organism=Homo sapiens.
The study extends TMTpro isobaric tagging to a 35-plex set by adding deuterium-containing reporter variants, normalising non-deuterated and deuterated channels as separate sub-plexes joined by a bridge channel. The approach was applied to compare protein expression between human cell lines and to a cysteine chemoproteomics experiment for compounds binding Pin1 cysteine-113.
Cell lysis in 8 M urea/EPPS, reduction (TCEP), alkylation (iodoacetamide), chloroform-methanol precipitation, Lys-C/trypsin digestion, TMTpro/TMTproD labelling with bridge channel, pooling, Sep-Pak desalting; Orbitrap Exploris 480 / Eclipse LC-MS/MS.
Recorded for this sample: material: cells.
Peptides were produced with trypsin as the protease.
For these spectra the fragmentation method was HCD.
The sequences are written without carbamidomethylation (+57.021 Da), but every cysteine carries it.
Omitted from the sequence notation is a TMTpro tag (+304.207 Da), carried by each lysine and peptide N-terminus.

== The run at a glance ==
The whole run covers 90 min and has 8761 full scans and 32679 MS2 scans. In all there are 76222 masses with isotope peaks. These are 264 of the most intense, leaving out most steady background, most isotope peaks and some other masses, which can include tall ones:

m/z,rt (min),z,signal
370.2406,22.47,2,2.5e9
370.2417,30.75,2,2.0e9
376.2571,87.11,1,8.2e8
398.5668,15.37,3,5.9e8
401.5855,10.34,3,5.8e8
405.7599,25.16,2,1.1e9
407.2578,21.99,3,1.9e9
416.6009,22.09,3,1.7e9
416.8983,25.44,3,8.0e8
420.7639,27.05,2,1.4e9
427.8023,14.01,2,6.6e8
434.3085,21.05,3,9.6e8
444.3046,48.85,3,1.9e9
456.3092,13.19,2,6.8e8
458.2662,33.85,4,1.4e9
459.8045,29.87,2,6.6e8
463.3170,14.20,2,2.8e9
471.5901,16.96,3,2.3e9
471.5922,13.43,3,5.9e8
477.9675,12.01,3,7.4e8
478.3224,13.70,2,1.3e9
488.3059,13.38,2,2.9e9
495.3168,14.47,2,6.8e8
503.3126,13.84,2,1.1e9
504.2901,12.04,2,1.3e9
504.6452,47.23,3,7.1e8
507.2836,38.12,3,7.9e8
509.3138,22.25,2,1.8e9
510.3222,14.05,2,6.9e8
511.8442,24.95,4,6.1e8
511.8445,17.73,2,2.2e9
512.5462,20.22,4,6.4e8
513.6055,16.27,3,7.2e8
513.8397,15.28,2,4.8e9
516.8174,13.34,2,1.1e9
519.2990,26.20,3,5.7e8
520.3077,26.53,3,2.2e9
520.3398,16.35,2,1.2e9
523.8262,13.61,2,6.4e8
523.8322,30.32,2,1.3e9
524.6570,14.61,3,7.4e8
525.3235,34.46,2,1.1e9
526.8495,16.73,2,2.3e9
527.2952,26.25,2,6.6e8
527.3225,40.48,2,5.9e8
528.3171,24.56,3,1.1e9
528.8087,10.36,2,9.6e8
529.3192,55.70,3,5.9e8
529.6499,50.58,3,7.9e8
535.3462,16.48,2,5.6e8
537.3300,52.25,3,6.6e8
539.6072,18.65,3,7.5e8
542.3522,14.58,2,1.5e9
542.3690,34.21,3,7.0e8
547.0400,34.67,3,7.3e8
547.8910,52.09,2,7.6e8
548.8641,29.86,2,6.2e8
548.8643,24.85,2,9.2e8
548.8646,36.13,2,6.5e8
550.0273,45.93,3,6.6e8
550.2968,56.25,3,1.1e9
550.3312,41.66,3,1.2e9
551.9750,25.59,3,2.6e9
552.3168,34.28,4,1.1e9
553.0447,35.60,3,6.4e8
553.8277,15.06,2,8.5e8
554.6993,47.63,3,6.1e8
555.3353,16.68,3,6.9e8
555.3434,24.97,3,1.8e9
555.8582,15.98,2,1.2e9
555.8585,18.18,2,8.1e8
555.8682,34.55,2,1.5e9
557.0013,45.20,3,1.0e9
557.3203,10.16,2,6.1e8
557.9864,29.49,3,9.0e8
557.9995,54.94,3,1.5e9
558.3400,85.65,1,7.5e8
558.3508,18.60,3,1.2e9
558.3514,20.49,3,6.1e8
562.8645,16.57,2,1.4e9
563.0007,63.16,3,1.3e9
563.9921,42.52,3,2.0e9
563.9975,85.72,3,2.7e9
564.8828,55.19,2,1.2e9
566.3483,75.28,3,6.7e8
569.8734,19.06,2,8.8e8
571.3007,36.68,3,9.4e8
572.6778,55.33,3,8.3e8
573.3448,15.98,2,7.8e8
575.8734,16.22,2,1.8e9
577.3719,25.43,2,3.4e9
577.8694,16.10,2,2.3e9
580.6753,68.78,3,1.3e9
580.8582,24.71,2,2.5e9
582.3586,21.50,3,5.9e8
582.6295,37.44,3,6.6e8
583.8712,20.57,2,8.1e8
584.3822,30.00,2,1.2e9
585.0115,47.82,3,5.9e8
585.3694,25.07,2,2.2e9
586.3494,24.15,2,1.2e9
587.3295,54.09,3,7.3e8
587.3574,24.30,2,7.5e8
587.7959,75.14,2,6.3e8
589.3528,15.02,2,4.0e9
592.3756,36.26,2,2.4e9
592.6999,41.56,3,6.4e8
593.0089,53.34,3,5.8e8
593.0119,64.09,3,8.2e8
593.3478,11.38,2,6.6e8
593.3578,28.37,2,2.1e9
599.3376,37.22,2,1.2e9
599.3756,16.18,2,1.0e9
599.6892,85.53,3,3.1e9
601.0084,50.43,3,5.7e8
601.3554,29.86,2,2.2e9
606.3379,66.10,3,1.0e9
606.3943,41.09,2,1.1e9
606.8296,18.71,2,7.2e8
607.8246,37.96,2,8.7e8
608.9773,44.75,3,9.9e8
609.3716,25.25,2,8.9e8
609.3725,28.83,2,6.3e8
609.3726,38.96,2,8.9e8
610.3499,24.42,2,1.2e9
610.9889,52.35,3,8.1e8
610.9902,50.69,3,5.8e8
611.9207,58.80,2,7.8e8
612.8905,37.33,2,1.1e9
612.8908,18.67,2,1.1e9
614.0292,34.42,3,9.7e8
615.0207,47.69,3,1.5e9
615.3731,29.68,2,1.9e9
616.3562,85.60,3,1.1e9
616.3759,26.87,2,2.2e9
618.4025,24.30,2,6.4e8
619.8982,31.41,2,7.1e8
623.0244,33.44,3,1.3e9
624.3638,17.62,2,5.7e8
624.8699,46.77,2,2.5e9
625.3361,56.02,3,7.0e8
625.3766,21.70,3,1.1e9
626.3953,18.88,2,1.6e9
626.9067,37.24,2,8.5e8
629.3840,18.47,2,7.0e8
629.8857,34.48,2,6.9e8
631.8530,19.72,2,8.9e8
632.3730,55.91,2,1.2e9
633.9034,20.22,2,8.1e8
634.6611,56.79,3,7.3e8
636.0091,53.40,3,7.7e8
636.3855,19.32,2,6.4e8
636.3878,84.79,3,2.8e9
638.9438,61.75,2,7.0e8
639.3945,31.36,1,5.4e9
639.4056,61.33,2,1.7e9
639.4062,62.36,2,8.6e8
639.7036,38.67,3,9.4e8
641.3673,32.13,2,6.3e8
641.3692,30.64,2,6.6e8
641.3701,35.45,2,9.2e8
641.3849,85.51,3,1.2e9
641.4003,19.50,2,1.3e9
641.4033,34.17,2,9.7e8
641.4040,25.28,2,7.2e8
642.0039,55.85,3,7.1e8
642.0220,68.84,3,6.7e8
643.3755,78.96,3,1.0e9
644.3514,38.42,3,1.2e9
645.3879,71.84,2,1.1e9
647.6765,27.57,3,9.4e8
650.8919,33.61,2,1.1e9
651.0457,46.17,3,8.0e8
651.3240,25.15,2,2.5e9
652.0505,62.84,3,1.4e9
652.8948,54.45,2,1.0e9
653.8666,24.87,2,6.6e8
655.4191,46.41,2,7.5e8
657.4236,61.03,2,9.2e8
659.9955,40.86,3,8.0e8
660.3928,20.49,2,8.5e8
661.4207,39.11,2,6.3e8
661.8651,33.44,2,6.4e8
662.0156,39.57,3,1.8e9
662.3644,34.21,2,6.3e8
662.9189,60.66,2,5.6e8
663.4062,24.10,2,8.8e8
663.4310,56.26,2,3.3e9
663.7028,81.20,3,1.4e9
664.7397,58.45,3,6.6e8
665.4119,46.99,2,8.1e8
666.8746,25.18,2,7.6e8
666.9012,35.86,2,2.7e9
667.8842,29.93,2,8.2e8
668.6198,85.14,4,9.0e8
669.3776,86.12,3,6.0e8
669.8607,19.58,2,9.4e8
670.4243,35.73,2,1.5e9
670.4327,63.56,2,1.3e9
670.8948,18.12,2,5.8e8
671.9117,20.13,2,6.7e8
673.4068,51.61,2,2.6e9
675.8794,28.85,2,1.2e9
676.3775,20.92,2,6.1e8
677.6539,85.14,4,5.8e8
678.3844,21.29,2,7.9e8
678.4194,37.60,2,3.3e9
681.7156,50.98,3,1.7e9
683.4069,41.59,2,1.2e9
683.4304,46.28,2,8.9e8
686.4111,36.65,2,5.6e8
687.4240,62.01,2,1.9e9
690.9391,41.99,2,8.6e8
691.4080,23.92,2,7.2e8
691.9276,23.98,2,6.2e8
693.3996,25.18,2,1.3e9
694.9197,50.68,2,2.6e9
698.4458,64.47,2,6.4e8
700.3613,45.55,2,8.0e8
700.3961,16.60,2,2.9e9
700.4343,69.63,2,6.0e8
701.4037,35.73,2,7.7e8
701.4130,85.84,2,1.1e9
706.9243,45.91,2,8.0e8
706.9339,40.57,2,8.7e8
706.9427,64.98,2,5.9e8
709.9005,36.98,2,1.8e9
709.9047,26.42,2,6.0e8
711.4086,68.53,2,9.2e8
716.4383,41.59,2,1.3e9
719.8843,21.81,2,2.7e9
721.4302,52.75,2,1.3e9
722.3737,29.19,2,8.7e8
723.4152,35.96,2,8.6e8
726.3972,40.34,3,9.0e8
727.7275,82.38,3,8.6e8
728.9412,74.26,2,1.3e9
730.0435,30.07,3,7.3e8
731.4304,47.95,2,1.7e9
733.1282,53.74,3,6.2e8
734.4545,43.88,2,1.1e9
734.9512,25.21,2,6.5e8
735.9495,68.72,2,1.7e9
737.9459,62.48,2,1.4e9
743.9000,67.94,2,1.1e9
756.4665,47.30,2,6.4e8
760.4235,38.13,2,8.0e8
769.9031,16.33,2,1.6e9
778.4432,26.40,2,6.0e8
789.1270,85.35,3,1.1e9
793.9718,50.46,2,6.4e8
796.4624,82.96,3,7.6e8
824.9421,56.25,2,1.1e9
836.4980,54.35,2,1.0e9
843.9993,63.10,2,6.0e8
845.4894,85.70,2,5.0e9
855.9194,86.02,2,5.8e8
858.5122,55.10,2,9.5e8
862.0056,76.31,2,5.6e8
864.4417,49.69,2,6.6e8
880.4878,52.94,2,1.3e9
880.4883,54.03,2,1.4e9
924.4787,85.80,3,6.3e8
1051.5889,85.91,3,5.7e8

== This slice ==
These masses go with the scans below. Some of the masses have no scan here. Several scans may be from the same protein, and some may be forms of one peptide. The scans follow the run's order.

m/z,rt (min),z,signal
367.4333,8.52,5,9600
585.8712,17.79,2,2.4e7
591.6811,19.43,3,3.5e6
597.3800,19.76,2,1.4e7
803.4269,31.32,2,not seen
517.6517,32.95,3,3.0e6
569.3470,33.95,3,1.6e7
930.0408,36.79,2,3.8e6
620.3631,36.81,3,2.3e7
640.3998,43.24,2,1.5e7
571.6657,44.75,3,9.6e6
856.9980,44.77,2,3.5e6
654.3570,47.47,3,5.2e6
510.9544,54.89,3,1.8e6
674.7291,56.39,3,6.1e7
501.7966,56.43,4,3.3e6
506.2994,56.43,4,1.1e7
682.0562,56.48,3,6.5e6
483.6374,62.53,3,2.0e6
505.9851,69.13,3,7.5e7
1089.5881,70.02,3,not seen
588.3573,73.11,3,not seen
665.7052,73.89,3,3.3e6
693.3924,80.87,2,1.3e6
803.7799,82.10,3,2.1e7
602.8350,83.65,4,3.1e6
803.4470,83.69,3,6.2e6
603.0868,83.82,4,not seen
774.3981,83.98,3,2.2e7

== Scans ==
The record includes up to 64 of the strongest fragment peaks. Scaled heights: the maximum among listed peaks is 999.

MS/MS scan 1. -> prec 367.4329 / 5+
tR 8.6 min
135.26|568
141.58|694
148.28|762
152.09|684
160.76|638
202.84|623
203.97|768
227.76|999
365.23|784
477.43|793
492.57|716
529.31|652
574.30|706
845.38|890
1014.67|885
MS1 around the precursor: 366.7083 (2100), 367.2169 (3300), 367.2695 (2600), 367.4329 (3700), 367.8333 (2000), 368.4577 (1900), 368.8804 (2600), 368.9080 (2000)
Fragment assignments: no assignments
Plausible peptides: none found

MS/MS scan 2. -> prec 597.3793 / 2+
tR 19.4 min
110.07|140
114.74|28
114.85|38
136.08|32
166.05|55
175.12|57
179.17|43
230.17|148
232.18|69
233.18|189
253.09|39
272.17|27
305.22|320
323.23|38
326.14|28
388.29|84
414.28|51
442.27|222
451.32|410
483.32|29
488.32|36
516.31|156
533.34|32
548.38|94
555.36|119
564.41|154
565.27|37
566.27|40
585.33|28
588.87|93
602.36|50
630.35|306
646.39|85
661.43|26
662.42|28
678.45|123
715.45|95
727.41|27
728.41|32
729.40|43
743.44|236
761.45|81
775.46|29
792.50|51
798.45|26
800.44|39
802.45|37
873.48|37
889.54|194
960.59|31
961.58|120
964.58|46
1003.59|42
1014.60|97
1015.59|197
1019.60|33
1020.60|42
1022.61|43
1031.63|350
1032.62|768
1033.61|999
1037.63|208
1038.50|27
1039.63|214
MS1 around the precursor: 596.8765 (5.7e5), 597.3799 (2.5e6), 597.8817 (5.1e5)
Fragment assignments: 451.32 -> y1 +K; 564.41 -> y2 +L; 678.45 -> y4 +GG; 516.31 -> b3 +GGP; 630.35 -> b5 +GG; 743.44 -> b6 +L; 661.43 -> y4-NH3; 488.32 -> a3; 602.36 -> a5; 715.45 -> a6; 588.87 -> precursor-NH3²⁺; 305.22 -> tag ion
Plausible peptides:
1) GGPGGLK (favoured)
Protein: Spermatogenesis-associated protein 8 (SPATA8, Q6RVD6), if the peptide is right

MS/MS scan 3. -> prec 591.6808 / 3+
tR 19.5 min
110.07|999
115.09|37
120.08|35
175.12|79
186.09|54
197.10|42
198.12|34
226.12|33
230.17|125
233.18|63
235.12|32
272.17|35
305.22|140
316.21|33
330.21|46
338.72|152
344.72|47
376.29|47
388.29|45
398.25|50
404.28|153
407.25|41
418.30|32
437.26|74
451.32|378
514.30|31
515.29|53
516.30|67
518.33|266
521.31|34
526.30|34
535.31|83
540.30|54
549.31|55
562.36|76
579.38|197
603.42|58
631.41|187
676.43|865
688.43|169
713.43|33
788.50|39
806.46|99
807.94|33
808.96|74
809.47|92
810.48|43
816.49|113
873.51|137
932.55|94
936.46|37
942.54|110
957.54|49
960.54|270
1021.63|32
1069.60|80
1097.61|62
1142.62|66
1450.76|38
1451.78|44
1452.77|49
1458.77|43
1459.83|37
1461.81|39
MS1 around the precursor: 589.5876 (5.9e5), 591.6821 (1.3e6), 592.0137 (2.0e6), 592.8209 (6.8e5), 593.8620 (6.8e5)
Fragment assignments: 451.32 -> y1 +K; 579.38 -> y2 +Q; 676.43 -> y3 +P; 338.72 -> y3²⁺; 407.25 -> y4²⁺ +H; 957.54 -> y6 +GS; 1142.62 -> y8 +GQ; 404.28 -> b1 +V; 518.33 -> b2 +N; 631.41 -> b3 +I; 688.43 -> b4 +G; 816.49 -> b5 +Q; 873.51 -> b6 +G; 960.54 -> b7 +S; 1097.61 -> b8 +H; 549.31 -> b8²⁺; 562.36 -> y2-NH3; 330.21 -> y3-NH3²⁺; 942.54 -> b7-H2O; 540.30 -> b8-H2O²⁺; 376.29 -> a1; 603.42 -> a3; 788.50 -> a5; 932.55 -> a7; 1069.60 -> a8; 186.09 -> GQ internal; 198.12 -> PQ-CO internal; 226.12 -> PQ internal; 235.12 -> HP internal; 110.07 -> imm. H; 305.22 -> tag ion
Plausible peptides:
1) VNIGQGSHPQK (secure)
Protein: Filamin-B (FLNB, O75369)

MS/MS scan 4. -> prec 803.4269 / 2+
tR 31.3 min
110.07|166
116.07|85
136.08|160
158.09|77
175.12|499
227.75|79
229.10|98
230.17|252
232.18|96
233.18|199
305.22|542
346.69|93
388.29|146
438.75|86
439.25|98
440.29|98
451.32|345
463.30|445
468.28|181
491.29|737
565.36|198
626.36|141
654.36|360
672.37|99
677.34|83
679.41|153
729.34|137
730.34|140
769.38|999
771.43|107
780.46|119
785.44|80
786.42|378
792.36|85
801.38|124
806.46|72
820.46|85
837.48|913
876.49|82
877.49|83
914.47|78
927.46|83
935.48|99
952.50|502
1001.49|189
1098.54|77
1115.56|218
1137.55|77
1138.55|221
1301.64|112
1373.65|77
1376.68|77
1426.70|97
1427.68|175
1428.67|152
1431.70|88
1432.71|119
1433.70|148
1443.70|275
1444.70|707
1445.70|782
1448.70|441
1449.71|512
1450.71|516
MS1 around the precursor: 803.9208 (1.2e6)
Fragment assignments: 451.32 -> y1 +K; 565.36 -> y2 +N; 679.41 -> y3 +N; 780.46 -> y4 +T; 837.48 -> y5 +G; 952.50 -> y6 +N[Deamidated]; 1115.56 -> y7 +Y; 491.29 -> b1 +W; 654.36 -> b2 +Y; 769.38 -> b3 +N[Deamidated]; 927.46 -> b5 +GT; 820.46 -> y5-NH3; 935.48 -> y6-NH3; 1098.54 -> y7-NH3; 463.30 -> a1; 626.36 -> a2; 136.08 -> imm. Y; 305.22 -> tag ion
Plausible peptides:
1) WYN[Deamidated]GTNNK (secure)
Protein: Aspartate aminotransferase, cytoplasmic (GOT1, P17174)

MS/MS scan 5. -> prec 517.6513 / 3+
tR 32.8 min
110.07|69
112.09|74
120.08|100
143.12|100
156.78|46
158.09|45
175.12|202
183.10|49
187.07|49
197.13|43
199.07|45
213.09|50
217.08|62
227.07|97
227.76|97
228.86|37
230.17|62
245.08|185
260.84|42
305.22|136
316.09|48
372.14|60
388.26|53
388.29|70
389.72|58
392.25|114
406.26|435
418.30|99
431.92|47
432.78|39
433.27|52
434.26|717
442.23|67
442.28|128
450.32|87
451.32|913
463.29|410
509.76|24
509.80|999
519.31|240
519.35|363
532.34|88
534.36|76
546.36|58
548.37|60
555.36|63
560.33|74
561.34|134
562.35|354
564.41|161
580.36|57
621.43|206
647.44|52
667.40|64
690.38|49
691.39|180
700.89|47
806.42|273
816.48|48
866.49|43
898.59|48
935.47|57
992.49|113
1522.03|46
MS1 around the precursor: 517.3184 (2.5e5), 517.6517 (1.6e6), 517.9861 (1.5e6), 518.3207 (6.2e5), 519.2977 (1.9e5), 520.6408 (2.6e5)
Fragment assignments: no assignments
Plausible peptides: not identified

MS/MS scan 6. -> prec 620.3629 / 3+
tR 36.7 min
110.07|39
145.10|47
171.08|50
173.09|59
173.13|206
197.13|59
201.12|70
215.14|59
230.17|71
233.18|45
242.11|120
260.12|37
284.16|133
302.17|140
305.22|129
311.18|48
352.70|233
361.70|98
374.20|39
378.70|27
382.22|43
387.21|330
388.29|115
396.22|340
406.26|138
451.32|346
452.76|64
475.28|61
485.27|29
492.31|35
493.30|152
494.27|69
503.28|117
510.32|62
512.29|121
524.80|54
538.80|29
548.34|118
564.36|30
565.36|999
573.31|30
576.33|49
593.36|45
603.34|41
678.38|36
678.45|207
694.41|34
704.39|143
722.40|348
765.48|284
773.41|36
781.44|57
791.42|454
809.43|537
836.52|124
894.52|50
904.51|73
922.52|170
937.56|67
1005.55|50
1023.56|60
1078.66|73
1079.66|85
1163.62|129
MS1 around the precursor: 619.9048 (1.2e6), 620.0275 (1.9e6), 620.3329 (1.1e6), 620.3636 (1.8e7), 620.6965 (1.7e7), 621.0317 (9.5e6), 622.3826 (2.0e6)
Fragment assignments: 451.32 -> y1 +K; 565.36 -> y2 +N; 678.45 -> y3 +I; 765.48 -> y4 +S; 836.52 -> y5 +A; 937.56 -> y6 +T; 406.26 -> b1 +T; 493.30 -> b2 +S; 722.40 -> b4 +QT; 809.43 -> b5 +S; 922.52 -> b6 +L; 1023.56 -> b7 +T; 548.34 -> y2-NH3; 475.28 -> b2-H2O; 603.34 -> b3-H2O; 704.39 -> b4-H2O; 791.42 -> b5-H2O; 904.51 -> b6-H2O; 1005.55 -> b7-H2O; 1163.62 -> b9-H2O; 593.36 -> a3; 694.41 -> a4; 781.44 -> a5; 894.52 -> a6; 145.10 -> TA-CO internal; 173.09 -> TA internal; 173.13 -> SL-CO internal; 197.13 -> LT-H2O internal; 201.12 -> SL internal; 215.14 -> LT internal; 242.11 -> TAS-H2O internal; 260.12 -> TAS internal; 305.22 -> tag ion
Plausible peptides:
1) TSQTSLTASINK (secure)
Protein: Soluble lamin-associated protein of 75 kDa (FAM169A, Q9Y6X4)

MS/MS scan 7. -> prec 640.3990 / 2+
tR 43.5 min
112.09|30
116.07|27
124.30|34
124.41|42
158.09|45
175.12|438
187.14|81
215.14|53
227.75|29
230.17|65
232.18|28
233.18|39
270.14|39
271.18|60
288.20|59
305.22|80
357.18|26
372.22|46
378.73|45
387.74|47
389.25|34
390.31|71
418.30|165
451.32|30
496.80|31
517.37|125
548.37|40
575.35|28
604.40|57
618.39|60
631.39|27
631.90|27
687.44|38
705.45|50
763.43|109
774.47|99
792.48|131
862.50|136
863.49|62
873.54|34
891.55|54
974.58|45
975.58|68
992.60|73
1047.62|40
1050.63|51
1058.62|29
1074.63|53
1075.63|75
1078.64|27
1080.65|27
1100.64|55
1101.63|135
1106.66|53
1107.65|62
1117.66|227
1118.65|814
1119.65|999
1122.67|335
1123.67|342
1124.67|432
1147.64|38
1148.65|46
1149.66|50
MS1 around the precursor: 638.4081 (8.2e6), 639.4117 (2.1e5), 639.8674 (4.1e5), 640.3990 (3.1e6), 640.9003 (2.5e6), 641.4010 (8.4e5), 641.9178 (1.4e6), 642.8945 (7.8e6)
Fragment assignments: 175.12 -> y1 +R; 288.20 -> y2 +I; 389.25 -> y3 +T; 575.35 -> y5 +SV; 763.43 -> y7 +ST; 862.50 -> y8 +V; 418.30 -> b1 +L; 517.37 -> b2 +V; 604.40 -> b3 +S; 705.45 -> b4 +T; 792.48 -> b5 +S; 891.55 -> b6 +V; 992.60 -> b7 +T; 158.09 -> y1-NH3; 271.18 -> y2-NH3; 372.22 -> y3-NH3; 687.44 -> b4-H2O; 774.47 -> b5-H2O; 873.54 -> b6-H2O; 974.58 -> b7-H2O; 390.31 -> a1; 631.39 -> precursor-H2O²⁺; 112.09 -> imm. R-NH3; 305.22 -> tag ion; 631.90 -> precursor-H2O²⁺ iso1
Plausible peptides:
1) LVSTSVTIR (secure)
Protein: Intermembrane lipid transfer protein VPS13C (VPS13C, Q709C8)

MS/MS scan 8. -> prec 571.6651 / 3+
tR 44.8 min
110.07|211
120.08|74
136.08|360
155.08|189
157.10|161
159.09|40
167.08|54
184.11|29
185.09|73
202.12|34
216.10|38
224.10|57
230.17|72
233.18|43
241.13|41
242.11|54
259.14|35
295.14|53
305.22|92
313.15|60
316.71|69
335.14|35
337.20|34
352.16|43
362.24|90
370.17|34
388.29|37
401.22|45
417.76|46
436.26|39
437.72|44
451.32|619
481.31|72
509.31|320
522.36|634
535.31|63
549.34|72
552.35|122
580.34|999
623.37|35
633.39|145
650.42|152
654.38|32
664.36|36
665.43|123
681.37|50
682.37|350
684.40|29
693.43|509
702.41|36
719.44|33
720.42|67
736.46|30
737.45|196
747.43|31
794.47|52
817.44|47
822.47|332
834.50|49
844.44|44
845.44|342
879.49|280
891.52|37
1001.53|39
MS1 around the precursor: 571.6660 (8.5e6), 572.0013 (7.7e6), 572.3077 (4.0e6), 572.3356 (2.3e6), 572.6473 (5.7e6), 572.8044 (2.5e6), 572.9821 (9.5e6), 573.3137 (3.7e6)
Fragment assignments: 451.32 -> y1 +K; 522.36 -> y2 +A; 650.42 -> y3 +Q; 737.45 -> y4 +S; 834.50 -> y5 +P; 417.76 -> y5²⁺; 891.52 -> y6 +G; 362.24 -> b1 +G; 509.31 -> b2 +F; 580.34 -> b3 +A; 693.43 -> b4 +I; 822.47 -> b5 +E; 879.49 -> b6 +G; 633.39 -> y3-NH3; 719.44 -> y4-H2O; 720.42 -> y4-NH3; 481.31 -> a2; 552.35 -> a3; 665.43 -> a4; 794.47 -> a5; 155.08 -> GP internal; 157.10 -> PS-CO internal; 167.08 -> PS-H2O internal; 185.09 -> PS internal; 216.10 -> SQ internal; 224.10 -> GPS-H2O internal; 242.11 -> GPS internal; 295.14 -> PSQ-H2O internal; 313.15 -> PSQ internal; 370.17 -> GPSQ internal; 120.08 -> imm. F; 305.22 -> tag ion
Plausible peptides:
1) GFAIEGPSQAK (secure)
Protein: Filamin-B (FLNB, O75369)

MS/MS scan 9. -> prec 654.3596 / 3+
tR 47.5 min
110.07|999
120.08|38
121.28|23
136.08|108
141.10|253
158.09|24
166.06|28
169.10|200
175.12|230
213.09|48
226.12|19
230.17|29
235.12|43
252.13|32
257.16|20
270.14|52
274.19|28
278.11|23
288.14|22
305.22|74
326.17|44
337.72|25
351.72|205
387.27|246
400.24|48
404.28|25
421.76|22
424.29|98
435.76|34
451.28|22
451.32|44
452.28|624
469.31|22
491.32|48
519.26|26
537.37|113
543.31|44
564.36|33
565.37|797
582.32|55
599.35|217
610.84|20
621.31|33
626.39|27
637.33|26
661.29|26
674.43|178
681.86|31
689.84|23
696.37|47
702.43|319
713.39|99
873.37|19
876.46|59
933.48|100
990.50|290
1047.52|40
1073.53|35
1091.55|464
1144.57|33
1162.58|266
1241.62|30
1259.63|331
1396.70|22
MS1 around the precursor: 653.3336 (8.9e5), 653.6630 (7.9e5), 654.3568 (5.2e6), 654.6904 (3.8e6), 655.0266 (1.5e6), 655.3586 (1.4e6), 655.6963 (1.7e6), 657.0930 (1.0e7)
Fragment assignments: 175.12 -> y1 +R; 274.19 -> y2 +V; 387.27 -> y3 +L; 599.35 -> y5 +PD; 713.39 -> y6 +N; 876.46 -> y7 +Y; 933.48 -> y8 +G; 990.50 -> y9 +G; 1091.55 -> y10 +T; 1162.58 -> y11 +A; 1259.63 -> y12 +P; 1396.70 -> y13 +H; 452.28 -> b1 +F; 565.37 -> b2 +I; 702.43 -> b3 +H; 351.72 -> b3²⁺; 400.24 -> b4²⁺ +P; 435.76 -> b5²⁺ +A; 543.31 -> b8²⁺ +TGG; 681.86 -> b10²⁺ +YN; 158.09 -> y1-NH3; 257.16 -> y2-NH3; 582.32 -> y5-NH3; 696.37 -> y6-NH3; 1073.53 -> y10-H2O; 1144.57 -> y11-H2O; 1241.62 -> y12-H2O; 621.31 -> y12-H2O²⁺; 689.84 -> y13-H2O²⁺; 424.29 -> a1; 537.37 -> a2; 674.43 -> a3; 141.10 -> PA-CO internal; 169.10 -> PA internal; 213.09 -> PD internal; 235.12 -> HP internal; 252.13 -> PAT-H2O internal; 270.14 -> PAT internal; 278.11 -> YN internal; 326.17 -> PDL internal; 110.07 -> imm. H; 120.08 -> imm. F; 136.08 -> imm. Y; 305.22 -> tag ion
Plausible peptides:
1) FIHPATGGYNPDLVR (secure)
Protein: Filamin-B (FLNB, O75369)

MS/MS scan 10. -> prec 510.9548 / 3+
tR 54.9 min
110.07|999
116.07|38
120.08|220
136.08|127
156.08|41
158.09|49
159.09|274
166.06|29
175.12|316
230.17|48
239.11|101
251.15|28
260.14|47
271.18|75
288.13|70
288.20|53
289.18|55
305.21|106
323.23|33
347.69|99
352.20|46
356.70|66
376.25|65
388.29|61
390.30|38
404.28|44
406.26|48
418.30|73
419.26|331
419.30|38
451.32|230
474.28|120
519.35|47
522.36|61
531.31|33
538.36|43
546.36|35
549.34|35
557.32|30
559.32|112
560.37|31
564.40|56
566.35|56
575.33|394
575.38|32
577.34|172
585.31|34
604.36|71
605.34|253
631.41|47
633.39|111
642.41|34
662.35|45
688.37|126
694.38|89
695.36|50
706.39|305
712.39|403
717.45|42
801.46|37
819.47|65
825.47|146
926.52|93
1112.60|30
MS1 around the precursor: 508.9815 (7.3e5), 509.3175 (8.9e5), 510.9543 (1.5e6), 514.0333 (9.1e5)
Fragment assignments: 175.12 -> y1 +R; 288.20 -> y2 +I; 474.28 -> y3 +W; 575.33 -> y4 +T; 712.39 -> y5 +H; 356.70 -> y5²⁺; 825.47 -> y6 +I; 926.52 -> y7 +T; 1112.60 -> y8 +W; 419.26 -> b1 +N; 605.34 -> b2 +W; 706.39 -> b3 +T; 819.47 -> b4 +I; 158.09 -> y1-NH3; 271.18 -> y2-NH3; 557.32 -> y4-H2O; 694.38 -> y5-H2O; 695.36 -> y5-NH3; 347.69 -> y5-H2O²⁺; 688.37 -> b3-H2O; 801.46 -> b4-H2O; 577.34 -> a2; 239.11 -> HT internal; 251.15 -> IH internal; 260.14 -> WT-CO internal; 288.13 -> WT internal; 110.07 -> imm. H; 159.09 -> imm. W; 305.21 -> tag ion
Plausible peptides:
1) NWTIHTWIR (secure)
Protein: Small ribosomal subunit protein mS27 (MRPS27, Q92552)

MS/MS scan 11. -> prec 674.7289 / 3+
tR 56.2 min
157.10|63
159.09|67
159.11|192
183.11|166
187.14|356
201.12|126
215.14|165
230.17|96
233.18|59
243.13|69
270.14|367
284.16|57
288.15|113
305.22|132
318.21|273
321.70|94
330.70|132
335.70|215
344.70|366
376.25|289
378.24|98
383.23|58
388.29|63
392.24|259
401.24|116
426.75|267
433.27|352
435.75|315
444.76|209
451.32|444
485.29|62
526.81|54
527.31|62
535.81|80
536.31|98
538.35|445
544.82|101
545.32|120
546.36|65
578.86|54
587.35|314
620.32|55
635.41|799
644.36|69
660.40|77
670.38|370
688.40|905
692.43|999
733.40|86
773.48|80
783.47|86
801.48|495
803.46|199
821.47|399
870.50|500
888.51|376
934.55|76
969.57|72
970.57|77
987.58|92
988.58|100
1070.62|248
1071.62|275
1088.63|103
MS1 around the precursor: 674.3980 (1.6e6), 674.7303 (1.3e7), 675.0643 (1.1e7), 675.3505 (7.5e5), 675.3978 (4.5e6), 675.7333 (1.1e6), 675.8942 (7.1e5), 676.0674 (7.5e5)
Fragment assignments: 451.32 -> y1 +K; 538.35 -> y2 +S; 635.41 -> y3 +P; 318.21 -> y3²⁺; 692.43 -> y4 +G; 821.47 -> y5 +E; 934.55 -> y6 +I; 376.25 -> b1 +A; 433.27 -> b2 +G; 587.35 -> b4 +PG; 688.40 -> b5 +T; 801.48 -> b6 +L; 888.51 -> b7 +S; 987.58 -> b8 +V; 1088.63 -> b9 +T; 803.46 -> y5-H2O; 670.38 -> b5-H2O; 783.47 -> b6-H2O; 870.50 -> b7-H2O; 969.57 -> b8-H2O; 1070.62 -> b9-H2O; 660.40 -> a5; 773.48 -> a6; 183.11 -> LS-H2O internal; 187.14 -> TL-CO internal; 201.12 -> LS internal; 215.14 -> TL internal; 243.13 -> IE internal; 270.14 -> SVT-H2O internal; 288.15 -> SVT internal; 305.22 -> tag ion; 970.57 -> b8-H2O iso1; 988.58 -> b8 iso1; 1071.62 -> b9-H2O iso1
Plausible peptides:
1) AGPGTLSVTIEGPSK (secure)
Protein: Filamin-B (FLNB, O75369)

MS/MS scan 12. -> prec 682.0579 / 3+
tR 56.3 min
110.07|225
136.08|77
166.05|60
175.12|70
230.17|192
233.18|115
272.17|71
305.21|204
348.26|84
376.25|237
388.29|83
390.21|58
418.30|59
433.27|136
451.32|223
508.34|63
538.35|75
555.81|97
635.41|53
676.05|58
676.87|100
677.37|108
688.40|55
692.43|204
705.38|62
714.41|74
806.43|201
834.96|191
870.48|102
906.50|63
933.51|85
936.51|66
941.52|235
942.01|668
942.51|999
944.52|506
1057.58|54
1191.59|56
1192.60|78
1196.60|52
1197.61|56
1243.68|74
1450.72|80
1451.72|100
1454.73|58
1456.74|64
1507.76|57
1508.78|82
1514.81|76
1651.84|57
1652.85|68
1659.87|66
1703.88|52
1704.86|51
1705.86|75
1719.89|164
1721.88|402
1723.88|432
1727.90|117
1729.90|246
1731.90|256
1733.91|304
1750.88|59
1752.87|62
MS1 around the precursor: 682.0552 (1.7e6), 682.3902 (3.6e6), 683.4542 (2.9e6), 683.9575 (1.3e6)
Compared with scan 11, the neutral mass is about 21.99 Da heavier. The peaks in common include scan 11's b1, b2, b5, y1, y2, y3 and y4.
Fragment assignments: 451.32 -> y1 +K; 538.35 -> y2 +S; 635.41 -> y3 +P; 692.43 -> y4 +G; 1057.58 -> y7 +TIE[Cation:Na]; 1243.68 -> y9 +SV; 834.96 -> y14²⁺; 376.25 -> b1 +A; 433.27 -> b2 +G; 688.40 -> b5 +PGT; 348.26 -> a1; 676.05 -> precursor-H2O³⁺; 305.21 -> tag ion
Plausible peptides:
1) AGPGTLSVTIEGPSK plus a sodium ion in place of a proton (+21.982 Da), site not determined (probable)
Protein: Filamin-B (FLNB, O75369)

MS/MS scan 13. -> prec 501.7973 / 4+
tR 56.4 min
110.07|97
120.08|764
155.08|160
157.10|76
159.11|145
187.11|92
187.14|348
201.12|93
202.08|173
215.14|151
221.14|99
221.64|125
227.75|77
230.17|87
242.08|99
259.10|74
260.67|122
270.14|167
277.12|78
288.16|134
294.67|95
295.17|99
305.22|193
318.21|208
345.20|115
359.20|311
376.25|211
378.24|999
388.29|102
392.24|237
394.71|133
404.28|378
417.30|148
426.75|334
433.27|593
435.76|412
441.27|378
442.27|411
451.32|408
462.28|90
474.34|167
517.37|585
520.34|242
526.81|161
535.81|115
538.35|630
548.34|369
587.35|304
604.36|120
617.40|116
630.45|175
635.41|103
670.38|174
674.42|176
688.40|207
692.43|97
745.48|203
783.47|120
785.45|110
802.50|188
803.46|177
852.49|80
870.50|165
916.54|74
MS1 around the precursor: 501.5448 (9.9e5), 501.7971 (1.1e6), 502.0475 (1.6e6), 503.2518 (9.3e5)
Fragment assignments: 451.32 -> y1 +K; 538.35 -> y2 +S; 635.41 -> y3 +P; 318.21 -> y3²⁺; 692.43 -> y4 +G; 376.25 -> b1 +A; 433.27 -> b2 +G; 587.35 -> b4 +PG; 688.40 -> b5 +T; 870.50 -> b7 +LS[Dehydrated]; 520.34 -> y2-H2O; 260.67 -> y2-H2O²⁺; 617.40 -> y3-H2O; 674.42 -> y4-H2O; 803.46 -> y5-H2O; 916.54 -> y6-H2O; 670.38 -> b5-H2O; 783.47 -> b6-H2O; 852.49 -> b7-H2O; 270.14 -> S[Dehydrated]VT internal; 305.22 -> tag ion
Plausible peptides:
1) AGPGTLS[Dehydrated]VTIEGPSK (uncertain)
2) AGPGT[Dehydrated]LSVTIEGPSK (outside chance)
3) AGPGTLSVTIE[Dehydrated]GPSK (outside chance)
Too few site-determining ions to place the modification firmly.
Protein: Filamin-B (FLNB, O75369), if the peptide is right

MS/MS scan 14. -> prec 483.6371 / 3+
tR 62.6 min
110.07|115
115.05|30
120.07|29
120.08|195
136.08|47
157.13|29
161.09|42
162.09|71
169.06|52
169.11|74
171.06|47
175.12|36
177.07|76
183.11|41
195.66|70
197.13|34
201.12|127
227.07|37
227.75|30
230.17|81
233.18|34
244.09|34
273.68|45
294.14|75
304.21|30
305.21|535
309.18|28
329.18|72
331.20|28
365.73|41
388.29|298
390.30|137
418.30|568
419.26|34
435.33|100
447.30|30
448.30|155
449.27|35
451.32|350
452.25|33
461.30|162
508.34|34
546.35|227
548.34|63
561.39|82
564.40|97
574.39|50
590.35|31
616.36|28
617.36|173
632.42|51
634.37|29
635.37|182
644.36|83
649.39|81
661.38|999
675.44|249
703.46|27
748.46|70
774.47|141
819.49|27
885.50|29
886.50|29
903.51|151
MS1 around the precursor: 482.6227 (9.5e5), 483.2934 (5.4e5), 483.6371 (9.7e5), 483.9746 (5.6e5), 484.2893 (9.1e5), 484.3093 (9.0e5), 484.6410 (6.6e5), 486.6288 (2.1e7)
Fragment assignments: no assignments
Plausible peptides: no confident match

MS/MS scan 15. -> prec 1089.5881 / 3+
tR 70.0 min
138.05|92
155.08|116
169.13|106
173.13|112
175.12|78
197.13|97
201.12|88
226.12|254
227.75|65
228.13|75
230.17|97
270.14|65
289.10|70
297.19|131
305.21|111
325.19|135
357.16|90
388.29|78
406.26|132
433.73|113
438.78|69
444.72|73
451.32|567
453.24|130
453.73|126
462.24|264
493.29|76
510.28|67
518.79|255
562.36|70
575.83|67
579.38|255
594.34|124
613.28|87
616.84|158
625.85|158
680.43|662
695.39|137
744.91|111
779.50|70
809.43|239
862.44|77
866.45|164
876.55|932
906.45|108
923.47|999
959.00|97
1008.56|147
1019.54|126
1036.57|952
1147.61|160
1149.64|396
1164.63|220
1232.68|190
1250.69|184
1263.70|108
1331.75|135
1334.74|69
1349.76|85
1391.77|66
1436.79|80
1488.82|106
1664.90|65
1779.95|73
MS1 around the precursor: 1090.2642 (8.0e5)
Fragment assignments: 451.32 -> y1 +K; 579.38 -> y2 +Q; 680.43 -> y3 +T; 779.50 -> y4 +V; 876.55 -> y5 +P; 438.78 -> y5²⁺; 1164.63 -> y7 +QC; 1263.70 -> y8 +V; 1334.74 -> y9 +A; 1391.77 -> y10 +G; 1488.82 -> y11 +P; 744.91 -> y11²⁺; 406.26 -> b1 +T; 493.29 -> b2 +S; 594.34 -> b3 +T; 695.39 -> b4 +T; 809.43 -> b5 +N; 866.45 -> b6 +G; 923.47 -> b7 +G; 1036.57 -> b8 +I; 1149.64 -> b9 +L; 1250.69 -> b10 +T; 1349.76 -> b11 +V; 1436.79 -> b12 +S; 1664.90 -> b14 +ID; 562.36 -> y2-NH3; 510.28 -> y6-NH3²⁺; 1147.61 -> y7-NH3; 906.45 -> b7-NH3; 1232.68 -> b10-H2O; 1331.75 -> b11-H2O; 1008.56 -> a8; 155.08 -> PG internal; 169.13 -> PV-CO internal; 173.13 -> TV-CO internal; 197.13 -> PV internal; 201.12 -> TV internal; 226.12 -> PGA internal; 228.13 -> VQ internal; 289.10 -> QC internal; 325.19 -> PGAV internal; 357.16 -> CPV internal; 453.24 -> PGAVQ internal; 613.28 -> PGAVQC internal; 305.21 -> tag ion
Plausible peptides:
1) TSTTNGGILTVSIDNPGAVQCPVTQK (secure)
Protein: UAP56-interacting factor (FYTTD1, Q96QD9)

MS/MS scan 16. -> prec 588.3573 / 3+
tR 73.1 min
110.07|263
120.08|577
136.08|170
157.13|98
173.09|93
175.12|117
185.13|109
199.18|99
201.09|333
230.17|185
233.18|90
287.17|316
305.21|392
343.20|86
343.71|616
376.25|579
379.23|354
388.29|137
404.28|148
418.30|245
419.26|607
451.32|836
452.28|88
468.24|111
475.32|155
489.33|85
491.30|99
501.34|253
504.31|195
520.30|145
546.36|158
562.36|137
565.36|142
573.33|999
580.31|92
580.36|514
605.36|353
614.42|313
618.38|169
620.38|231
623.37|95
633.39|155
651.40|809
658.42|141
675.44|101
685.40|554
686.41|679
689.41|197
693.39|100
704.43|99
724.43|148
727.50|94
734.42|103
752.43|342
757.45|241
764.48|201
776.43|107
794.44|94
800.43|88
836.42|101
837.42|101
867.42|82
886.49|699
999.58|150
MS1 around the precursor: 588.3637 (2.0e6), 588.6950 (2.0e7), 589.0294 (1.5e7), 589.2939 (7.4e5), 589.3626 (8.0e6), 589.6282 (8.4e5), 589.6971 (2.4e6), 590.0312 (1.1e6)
Fragment assignments: 451.32 -> y1 +K; 580.36 -> y2 +E; 651.40 -> y3 +A; 764.48 -> y4 +I; 419.26 -> b1 +N; 573.33 -> b3 +PG; 686.41 -> b4 +L; 757.45 -> b5 +A; 886.49 -> b6 +E; 999.58 -> b7 +L; 562.36 -> y2-H2O; 633.39 -> y3-H2O; 658.42 -> a4; 468.24 -> PGLAE internal; 305.21 -> tag ion
Plausible peptides:
1) NPGLAELIAEK (secure)
Protein: Glycogen phosphorylase, liver form (PYGL, P06737)

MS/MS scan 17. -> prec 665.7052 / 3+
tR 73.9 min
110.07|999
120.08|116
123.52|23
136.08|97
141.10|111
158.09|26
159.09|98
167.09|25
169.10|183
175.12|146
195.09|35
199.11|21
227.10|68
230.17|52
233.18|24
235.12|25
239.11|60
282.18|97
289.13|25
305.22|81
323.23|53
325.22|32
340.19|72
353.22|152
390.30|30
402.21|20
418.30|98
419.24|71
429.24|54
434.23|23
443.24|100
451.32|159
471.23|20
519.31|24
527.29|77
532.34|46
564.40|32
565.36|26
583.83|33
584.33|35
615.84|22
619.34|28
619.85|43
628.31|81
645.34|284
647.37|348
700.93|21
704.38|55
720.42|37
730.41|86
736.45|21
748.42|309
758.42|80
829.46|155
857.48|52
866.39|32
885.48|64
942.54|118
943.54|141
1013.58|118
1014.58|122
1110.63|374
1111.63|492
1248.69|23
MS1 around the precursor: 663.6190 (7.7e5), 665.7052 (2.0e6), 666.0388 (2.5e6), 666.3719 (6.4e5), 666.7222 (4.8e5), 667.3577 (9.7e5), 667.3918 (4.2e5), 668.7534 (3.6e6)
Fragment assignments: 175.12 -> y1 +R; 419.24 -> y3 +LM; 645.34 -> y5 +PE; 758.42 -> y6 +I; 829.46 -> y7 +A; 942.54 -> y8 +L; 1013.58 -> y9 +A; 1110.63 -> y10 +P; 418.30 -> b1 +L; 532.34 -> b2 +N; 647.37 -> b3 +D; 748.42 -> b4 +T; 885.48 -> b5 +H; 443.24 -> b5²⁺; 527.29 -> b7²⁺ +PA; 583.83 -> b8²⁺ +L; 619.34 -> b9²⁺ +A; 158.09 -> y1-NH3; 289.13 -> y2-NH3; 402.21 -> y3-NH3; 628.31 -> y5-NH3; 730.41 -> b4-H2O; 434.23 -> b5-H2O²⁺; 390.30 -> a1; 720.42 -> a4; 857.48 -> a5; 141.10 -> PA-CO internal; 169.10 -> PA internal; 199.11 -> PE-CO internal; 227.10 -> PE internal; 235.12 -> HP internal; 239.11 -> TH internal; 282.18 -> PAL internal; 340.19 -> IPE internal; 353.22 -> PALA internal; 471.23 -> PELM internal; 110.07 -> imm. H; 305.22 -> tag ion; 584.33 -> b8²⁺ iso1; 943.54 -> y8 iso1; 1014.58 -> y9 iso1; 1111.63 -> y10 iso1
Plausible peptides:
1) LNDTHPALAIPELMR (secure)
Protein: Glycogen phosphorylase, liver form (PYGL, P06737)

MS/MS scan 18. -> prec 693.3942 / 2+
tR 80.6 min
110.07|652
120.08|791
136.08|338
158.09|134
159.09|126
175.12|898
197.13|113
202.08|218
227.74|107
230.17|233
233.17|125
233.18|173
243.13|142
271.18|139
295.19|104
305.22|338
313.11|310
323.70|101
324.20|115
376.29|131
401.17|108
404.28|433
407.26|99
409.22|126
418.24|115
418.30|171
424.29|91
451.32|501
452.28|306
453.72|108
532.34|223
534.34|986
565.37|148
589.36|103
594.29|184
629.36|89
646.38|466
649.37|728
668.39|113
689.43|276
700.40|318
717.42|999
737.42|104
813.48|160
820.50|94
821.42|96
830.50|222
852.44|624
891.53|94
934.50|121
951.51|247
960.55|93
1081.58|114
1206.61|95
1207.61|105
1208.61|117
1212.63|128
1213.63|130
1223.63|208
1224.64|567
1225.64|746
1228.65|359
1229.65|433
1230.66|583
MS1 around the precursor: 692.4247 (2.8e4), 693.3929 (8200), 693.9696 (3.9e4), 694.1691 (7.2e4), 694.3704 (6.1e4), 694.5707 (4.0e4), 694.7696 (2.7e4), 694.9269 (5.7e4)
Fragment assignments: 175.12 -> y1 +R; 534.34 -> y4 +VFL; 649.37 -> y5 +D; 821.42 -> y7 +GD; 934.50 -> y8 +L; 452.28 -> b1 +F; 565.37 -> b2 +L; 737.42 -> b4 +GD; 852.44 -> b5 +D; 951.51 -> b6 +V; 158.09 -> y1-NH3; 271.18 -> y2-NH3; 418.24 -> y3-NH3; 424.29 -> a1; 401.17 -> LGDD internal; 120.08 -> imm. F; 305.22 -> tag ion
Plausible peptides:
1) FLGDDVFLR (secure)
Protein: Glycogen phosphorylase, liver form (PYGL, P06737)

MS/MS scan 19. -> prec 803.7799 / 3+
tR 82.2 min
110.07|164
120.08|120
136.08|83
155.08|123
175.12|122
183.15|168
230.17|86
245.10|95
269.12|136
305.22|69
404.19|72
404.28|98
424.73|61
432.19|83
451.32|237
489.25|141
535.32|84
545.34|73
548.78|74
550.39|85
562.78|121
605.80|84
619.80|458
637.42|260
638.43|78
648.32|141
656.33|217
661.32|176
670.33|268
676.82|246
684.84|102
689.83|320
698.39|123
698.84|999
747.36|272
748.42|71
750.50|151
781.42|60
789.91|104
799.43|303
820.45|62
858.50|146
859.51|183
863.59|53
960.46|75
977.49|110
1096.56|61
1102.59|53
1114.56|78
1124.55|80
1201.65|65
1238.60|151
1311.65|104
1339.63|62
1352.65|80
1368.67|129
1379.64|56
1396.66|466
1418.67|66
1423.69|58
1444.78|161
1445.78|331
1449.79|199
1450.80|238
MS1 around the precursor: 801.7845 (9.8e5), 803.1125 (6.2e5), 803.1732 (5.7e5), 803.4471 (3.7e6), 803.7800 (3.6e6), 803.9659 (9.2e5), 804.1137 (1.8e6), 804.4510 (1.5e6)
Fragment assignments: 451.32 -> y1 +K; 550.39 -> y2 +V; 637.42 -> y3 +S; 750.50 -> y4 +I; 863.59 -> y5 +L; 404.28 -> b1 +V; 535.32 -> b2 +M; 698.39 -> b3 +Y; 799.43 -> b4 +T; 1114.56 -> b7 +PM[Oxidation]A; 748.42 -> y11-NH3²⁺; 781.42 -> b4-H2O; 1096.56 -> b7-H2O; 136.08 -> imm. Y; 305.22 -> tag ion
Plausible peptides:
1) VMYTPM[Oxidation]APGNYLISVK as its M+1 isotope (secure)
Protein: Filamin-B (FLNB, O75369)

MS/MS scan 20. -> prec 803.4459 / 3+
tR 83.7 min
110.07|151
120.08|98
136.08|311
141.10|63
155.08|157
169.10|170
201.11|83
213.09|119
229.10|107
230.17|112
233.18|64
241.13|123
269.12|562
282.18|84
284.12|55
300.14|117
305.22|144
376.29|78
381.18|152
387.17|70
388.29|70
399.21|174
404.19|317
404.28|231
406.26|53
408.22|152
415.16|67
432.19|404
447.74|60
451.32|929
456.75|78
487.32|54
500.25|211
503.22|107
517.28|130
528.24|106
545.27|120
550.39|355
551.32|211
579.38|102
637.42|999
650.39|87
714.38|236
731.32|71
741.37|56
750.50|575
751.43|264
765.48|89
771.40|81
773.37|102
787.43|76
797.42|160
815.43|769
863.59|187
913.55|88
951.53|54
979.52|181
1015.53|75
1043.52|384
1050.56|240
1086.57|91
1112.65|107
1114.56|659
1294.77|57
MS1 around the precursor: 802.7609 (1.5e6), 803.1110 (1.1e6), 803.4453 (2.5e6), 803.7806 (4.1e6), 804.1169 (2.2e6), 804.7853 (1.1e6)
Fragment assignments: 451.32 -> y1 +K; 550.39 -> y2 +V; 637.42 -> y3 +S; 750.50 -> y4 +I; 863.59 -> y5 +L; 1294.77 -> y9; 404.28 -> b1 +V; 551.32 -> b2 +M[Oxidation]; 714.38 -> b3 +Y; 815.43 -> b4 +T; 1043.52 -> b6 +PM; 1114.56 -> b7 +A; 487.32 -> b2-CH4SO; 650.39 -> b3-CH4SO; 751.43 -> b4-CH4SO; 797.42 -> b4-H2O; 979.52 -> b6-CH4SO; 1050.56 -> b7-CH4SO; 376.29 -> a1; 787.43 -> a4; 1015.53 -> a6; 1086.57 -> a7; 141.10 -> AP-CO internal; 155.08 -> PG internal; 169.10 -> AP internal; 201.11 -> PM-CO internal; 229.10 -> PM internal; 269.12 -> PGN internal; 300.14 -> PMA internal; 432.19 -> PGNY internal; 545.27 -> PGNYL internal; 136.08 -> imm. Y; 305.22 -> tag ion
Plausible peptides:
1) VM[Oxidation]YTPMAPGNYLISVK (secure)
Protein: Filamin-B (FLNB, O75369)

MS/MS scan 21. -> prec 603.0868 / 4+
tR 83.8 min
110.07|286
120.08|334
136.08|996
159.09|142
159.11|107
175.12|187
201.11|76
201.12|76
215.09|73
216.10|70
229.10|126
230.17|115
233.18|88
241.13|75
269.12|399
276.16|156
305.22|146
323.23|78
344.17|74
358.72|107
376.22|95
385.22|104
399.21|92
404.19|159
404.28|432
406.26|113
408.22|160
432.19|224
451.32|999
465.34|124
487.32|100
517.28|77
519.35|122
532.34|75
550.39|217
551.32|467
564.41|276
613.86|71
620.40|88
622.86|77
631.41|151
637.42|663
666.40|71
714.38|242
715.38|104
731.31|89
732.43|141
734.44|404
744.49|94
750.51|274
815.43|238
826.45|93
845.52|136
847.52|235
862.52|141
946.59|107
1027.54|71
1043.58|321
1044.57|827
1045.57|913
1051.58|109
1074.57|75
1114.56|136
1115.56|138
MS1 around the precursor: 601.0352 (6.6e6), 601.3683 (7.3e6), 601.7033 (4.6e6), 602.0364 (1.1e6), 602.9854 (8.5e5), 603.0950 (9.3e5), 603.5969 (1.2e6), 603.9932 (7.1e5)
Fragment assignments: 451.32 -> y1 +K; 550.39 -> y2 +V; 637.42 -> y3 +S; 750.51 -> y4 +I; 404.28 -> b1 +V; 551.32 -> b2 +M[Oxidation]; 714.38 -> b3 +Y; 815.43 -> b4 +T; 1114.56 -> b7 +PMA; 620.40 -> y3-NH3; 487.32 -> b2-CH4SO; 269.12 -> PGN internal; 432.19 -> PGNY internal; 136.08 -> imm. Y; 305.22 -> tag ion; 1115.56 -> b7 iso1
Plausible peptides:
1) VM[Oxidation]YTPMAPGNYLISVK as its M+1 isotope (secure)
Protein: Filamin-B (FLNB, O75369)

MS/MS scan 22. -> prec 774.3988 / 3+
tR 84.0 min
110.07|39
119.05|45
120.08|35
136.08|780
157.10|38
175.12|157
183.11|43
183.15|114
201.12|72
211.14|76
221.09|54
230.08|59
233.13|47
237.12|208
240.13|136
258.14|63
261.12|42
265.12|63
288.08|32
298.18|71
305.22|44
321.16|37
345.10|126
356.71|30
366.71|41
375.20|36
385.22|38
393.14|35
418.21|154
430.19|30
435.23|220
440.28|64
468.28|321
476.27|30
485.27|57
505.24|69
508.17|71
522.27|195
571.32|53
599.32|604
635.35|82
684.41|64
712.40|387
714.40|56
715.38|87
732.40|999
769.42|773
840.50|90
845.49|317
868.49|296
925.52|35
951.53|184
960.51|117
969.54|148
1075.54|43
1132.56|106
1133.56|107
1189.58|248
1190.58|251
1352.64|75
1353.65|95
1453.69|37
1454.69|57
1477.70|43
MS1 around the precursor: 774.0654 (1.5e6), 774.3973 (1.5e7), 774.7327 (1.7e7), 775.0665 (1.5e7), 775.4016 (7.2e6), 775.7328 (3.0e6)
Fragment assignments: 175.12 -> y1 +R; 435.23 -> y3 +PY; 522.27 -> y4 +S; 635.35 -> y5 +L; 732.40 -> y6 +P; 366.71 -> y6²⁺; 845.49 -> y7 +I; 960.51 -> y8 +D; 1075.54 -> y9 +D; 1132.56 -> y10 +G; 1189.58 -> y11 +G; 1352.64 -> y12 +Y; 1453.69 -> y13 +T; 468.28 -> b1 +Y; 599.32 -> b2 +M; 712.40 -> b3 +I; 769.42 -> b4 +G; 868.49 -> b5 +V; 969.54 -> b6 +T; 321.16 -> y2-NH3; 418.21 -> y3-NH3; 505.24 -> y4-NH3; 715.38 -> y6-NH3; 951.53 -> b6-H2O; 440.28 -> a1; 571.32 -> a2; 684.41 -> a3; 840.50 -> a5; 157.10 -> GV internal; 183.11 -> VT-H2O internal; 183.15 -> IP-CO internal; 201.12 -> VT internal; 211.14 -> IP internal; 221.09 -> YG internal; 230.08 -> GGD internal; 233.13 -> PY-CO internal; 237.12 -> TY-CO internal; 240.13 -> GVT-H2O internal; 258.14 -> GVT internal; 261.12 -> PY internal; 265.12 -> TY internal; 288.08 -> GDD internal; 298.18 -> PLS internal; 345.10 -> GGDD internal; 393.14 -> YGGD internal; 136.08 -> imm. Y; 305.22 -> tag ion; 1133.56 -> y10 iso1; 1190.58 -> y11 iso1; 1353.65 -> y12 iso1; 1454.69 -> y13 iso1
Plausible peptides:
1) YMIGVTYGGDDIPLSPYR (secure)
Protein: Filamin-B (FLNB, O75369)

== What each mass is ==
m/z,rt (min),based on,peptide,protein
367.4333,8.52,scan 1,not assigned,-
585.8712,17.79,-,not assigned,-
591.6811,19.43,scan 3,VNIGQGSHPQK,FLNB
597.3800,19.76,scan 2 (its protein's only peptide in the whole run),GGPGGLK (uncertain),"SPATA8, if the peptide is right (rests on one peptide)"
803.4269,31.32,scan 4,WYN[Deamidated]GTNNK,GOT1
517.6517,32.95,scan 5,not assigned,-
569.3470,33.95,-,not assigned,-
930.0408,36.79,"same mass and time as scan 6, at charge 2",TSQTSLTASINK,FAM169A
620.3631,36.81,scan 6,TSQTSLTASINK,FAM169A
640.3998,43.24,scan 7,LVSTSVTIR,VPS13C
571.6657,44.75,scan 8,GFAIEGPSQAK,FLNB
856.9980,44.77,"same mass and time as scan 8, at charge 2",GFAIEGPSQAK,FLNB
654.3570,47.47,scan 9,FIHPATGGYNPDLVR,FLNB
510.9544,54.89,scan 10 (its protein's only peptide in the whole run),NWTIHTWIR,MRPS27 (rests on one peptide)
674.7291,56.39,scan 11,AGPGTLSVTIEGPSK,FLNB
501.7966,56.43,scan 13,AGPGTLS[Dehydrated]VTIEGPSK (only a guess),"FLNB, if the peptide is right"
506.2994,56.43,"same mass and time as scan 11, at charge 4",AGPGTLSVTIEGPSK,FLNB
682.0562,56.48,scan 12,AGPGTLSVTIEGPSK with a sodium ion in place of a proton (+21.982 Da); the site is not settled,FLNB
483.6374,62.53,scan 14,not assigned,-
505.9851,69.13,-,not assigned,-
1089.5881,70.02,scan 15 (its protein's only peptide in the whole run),TSTTNGGILTVSIDNPGAVQCPVTQK,FYTTD1 (rests on one peptide)
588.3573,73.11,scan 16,NPGLAELIAEK,PYGL
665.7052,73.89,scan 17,LNDTHPALAIPELMR,PYGL
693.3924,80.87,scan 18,FLGDDVFLR,PYGL
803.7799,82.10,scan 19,VMYTPM[Oxidation]APGNYLISVK as its M+1 isotope,FLNB
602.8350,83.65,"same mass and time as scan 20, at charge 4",VM[Oxidation]YTPMAPGNYLISVK,FLNB
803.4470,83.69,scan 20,VM[Oxidation]YTPMAPGNYLISVK,FLNB
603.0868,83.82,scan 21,VM[Oxidation]YTPMAPGNYLISVK as its M+1 isotope,FLNB
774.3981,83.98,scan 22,YMIGVTYGGDDIPLSPYR,FLNB

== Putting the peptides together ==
- Scans 3, 8, 9, 11, 12, 19, 20, 21 and 22: 6 peptides of Filamin-B (FLNB, O75369). These scans cover residues 583-593, 635-649, 734-744, 1588-1605, 2412-2426 and 2440-2455 of its 2602 residues. Scan 13 may belong here too.
- Scans 16, 17 and 18: 3 peptides of Glycogen phosphorylase, liver form (PYGL, P06737). These scans cover residues 338-352, 497-507 and 525-533 of its 847 residues.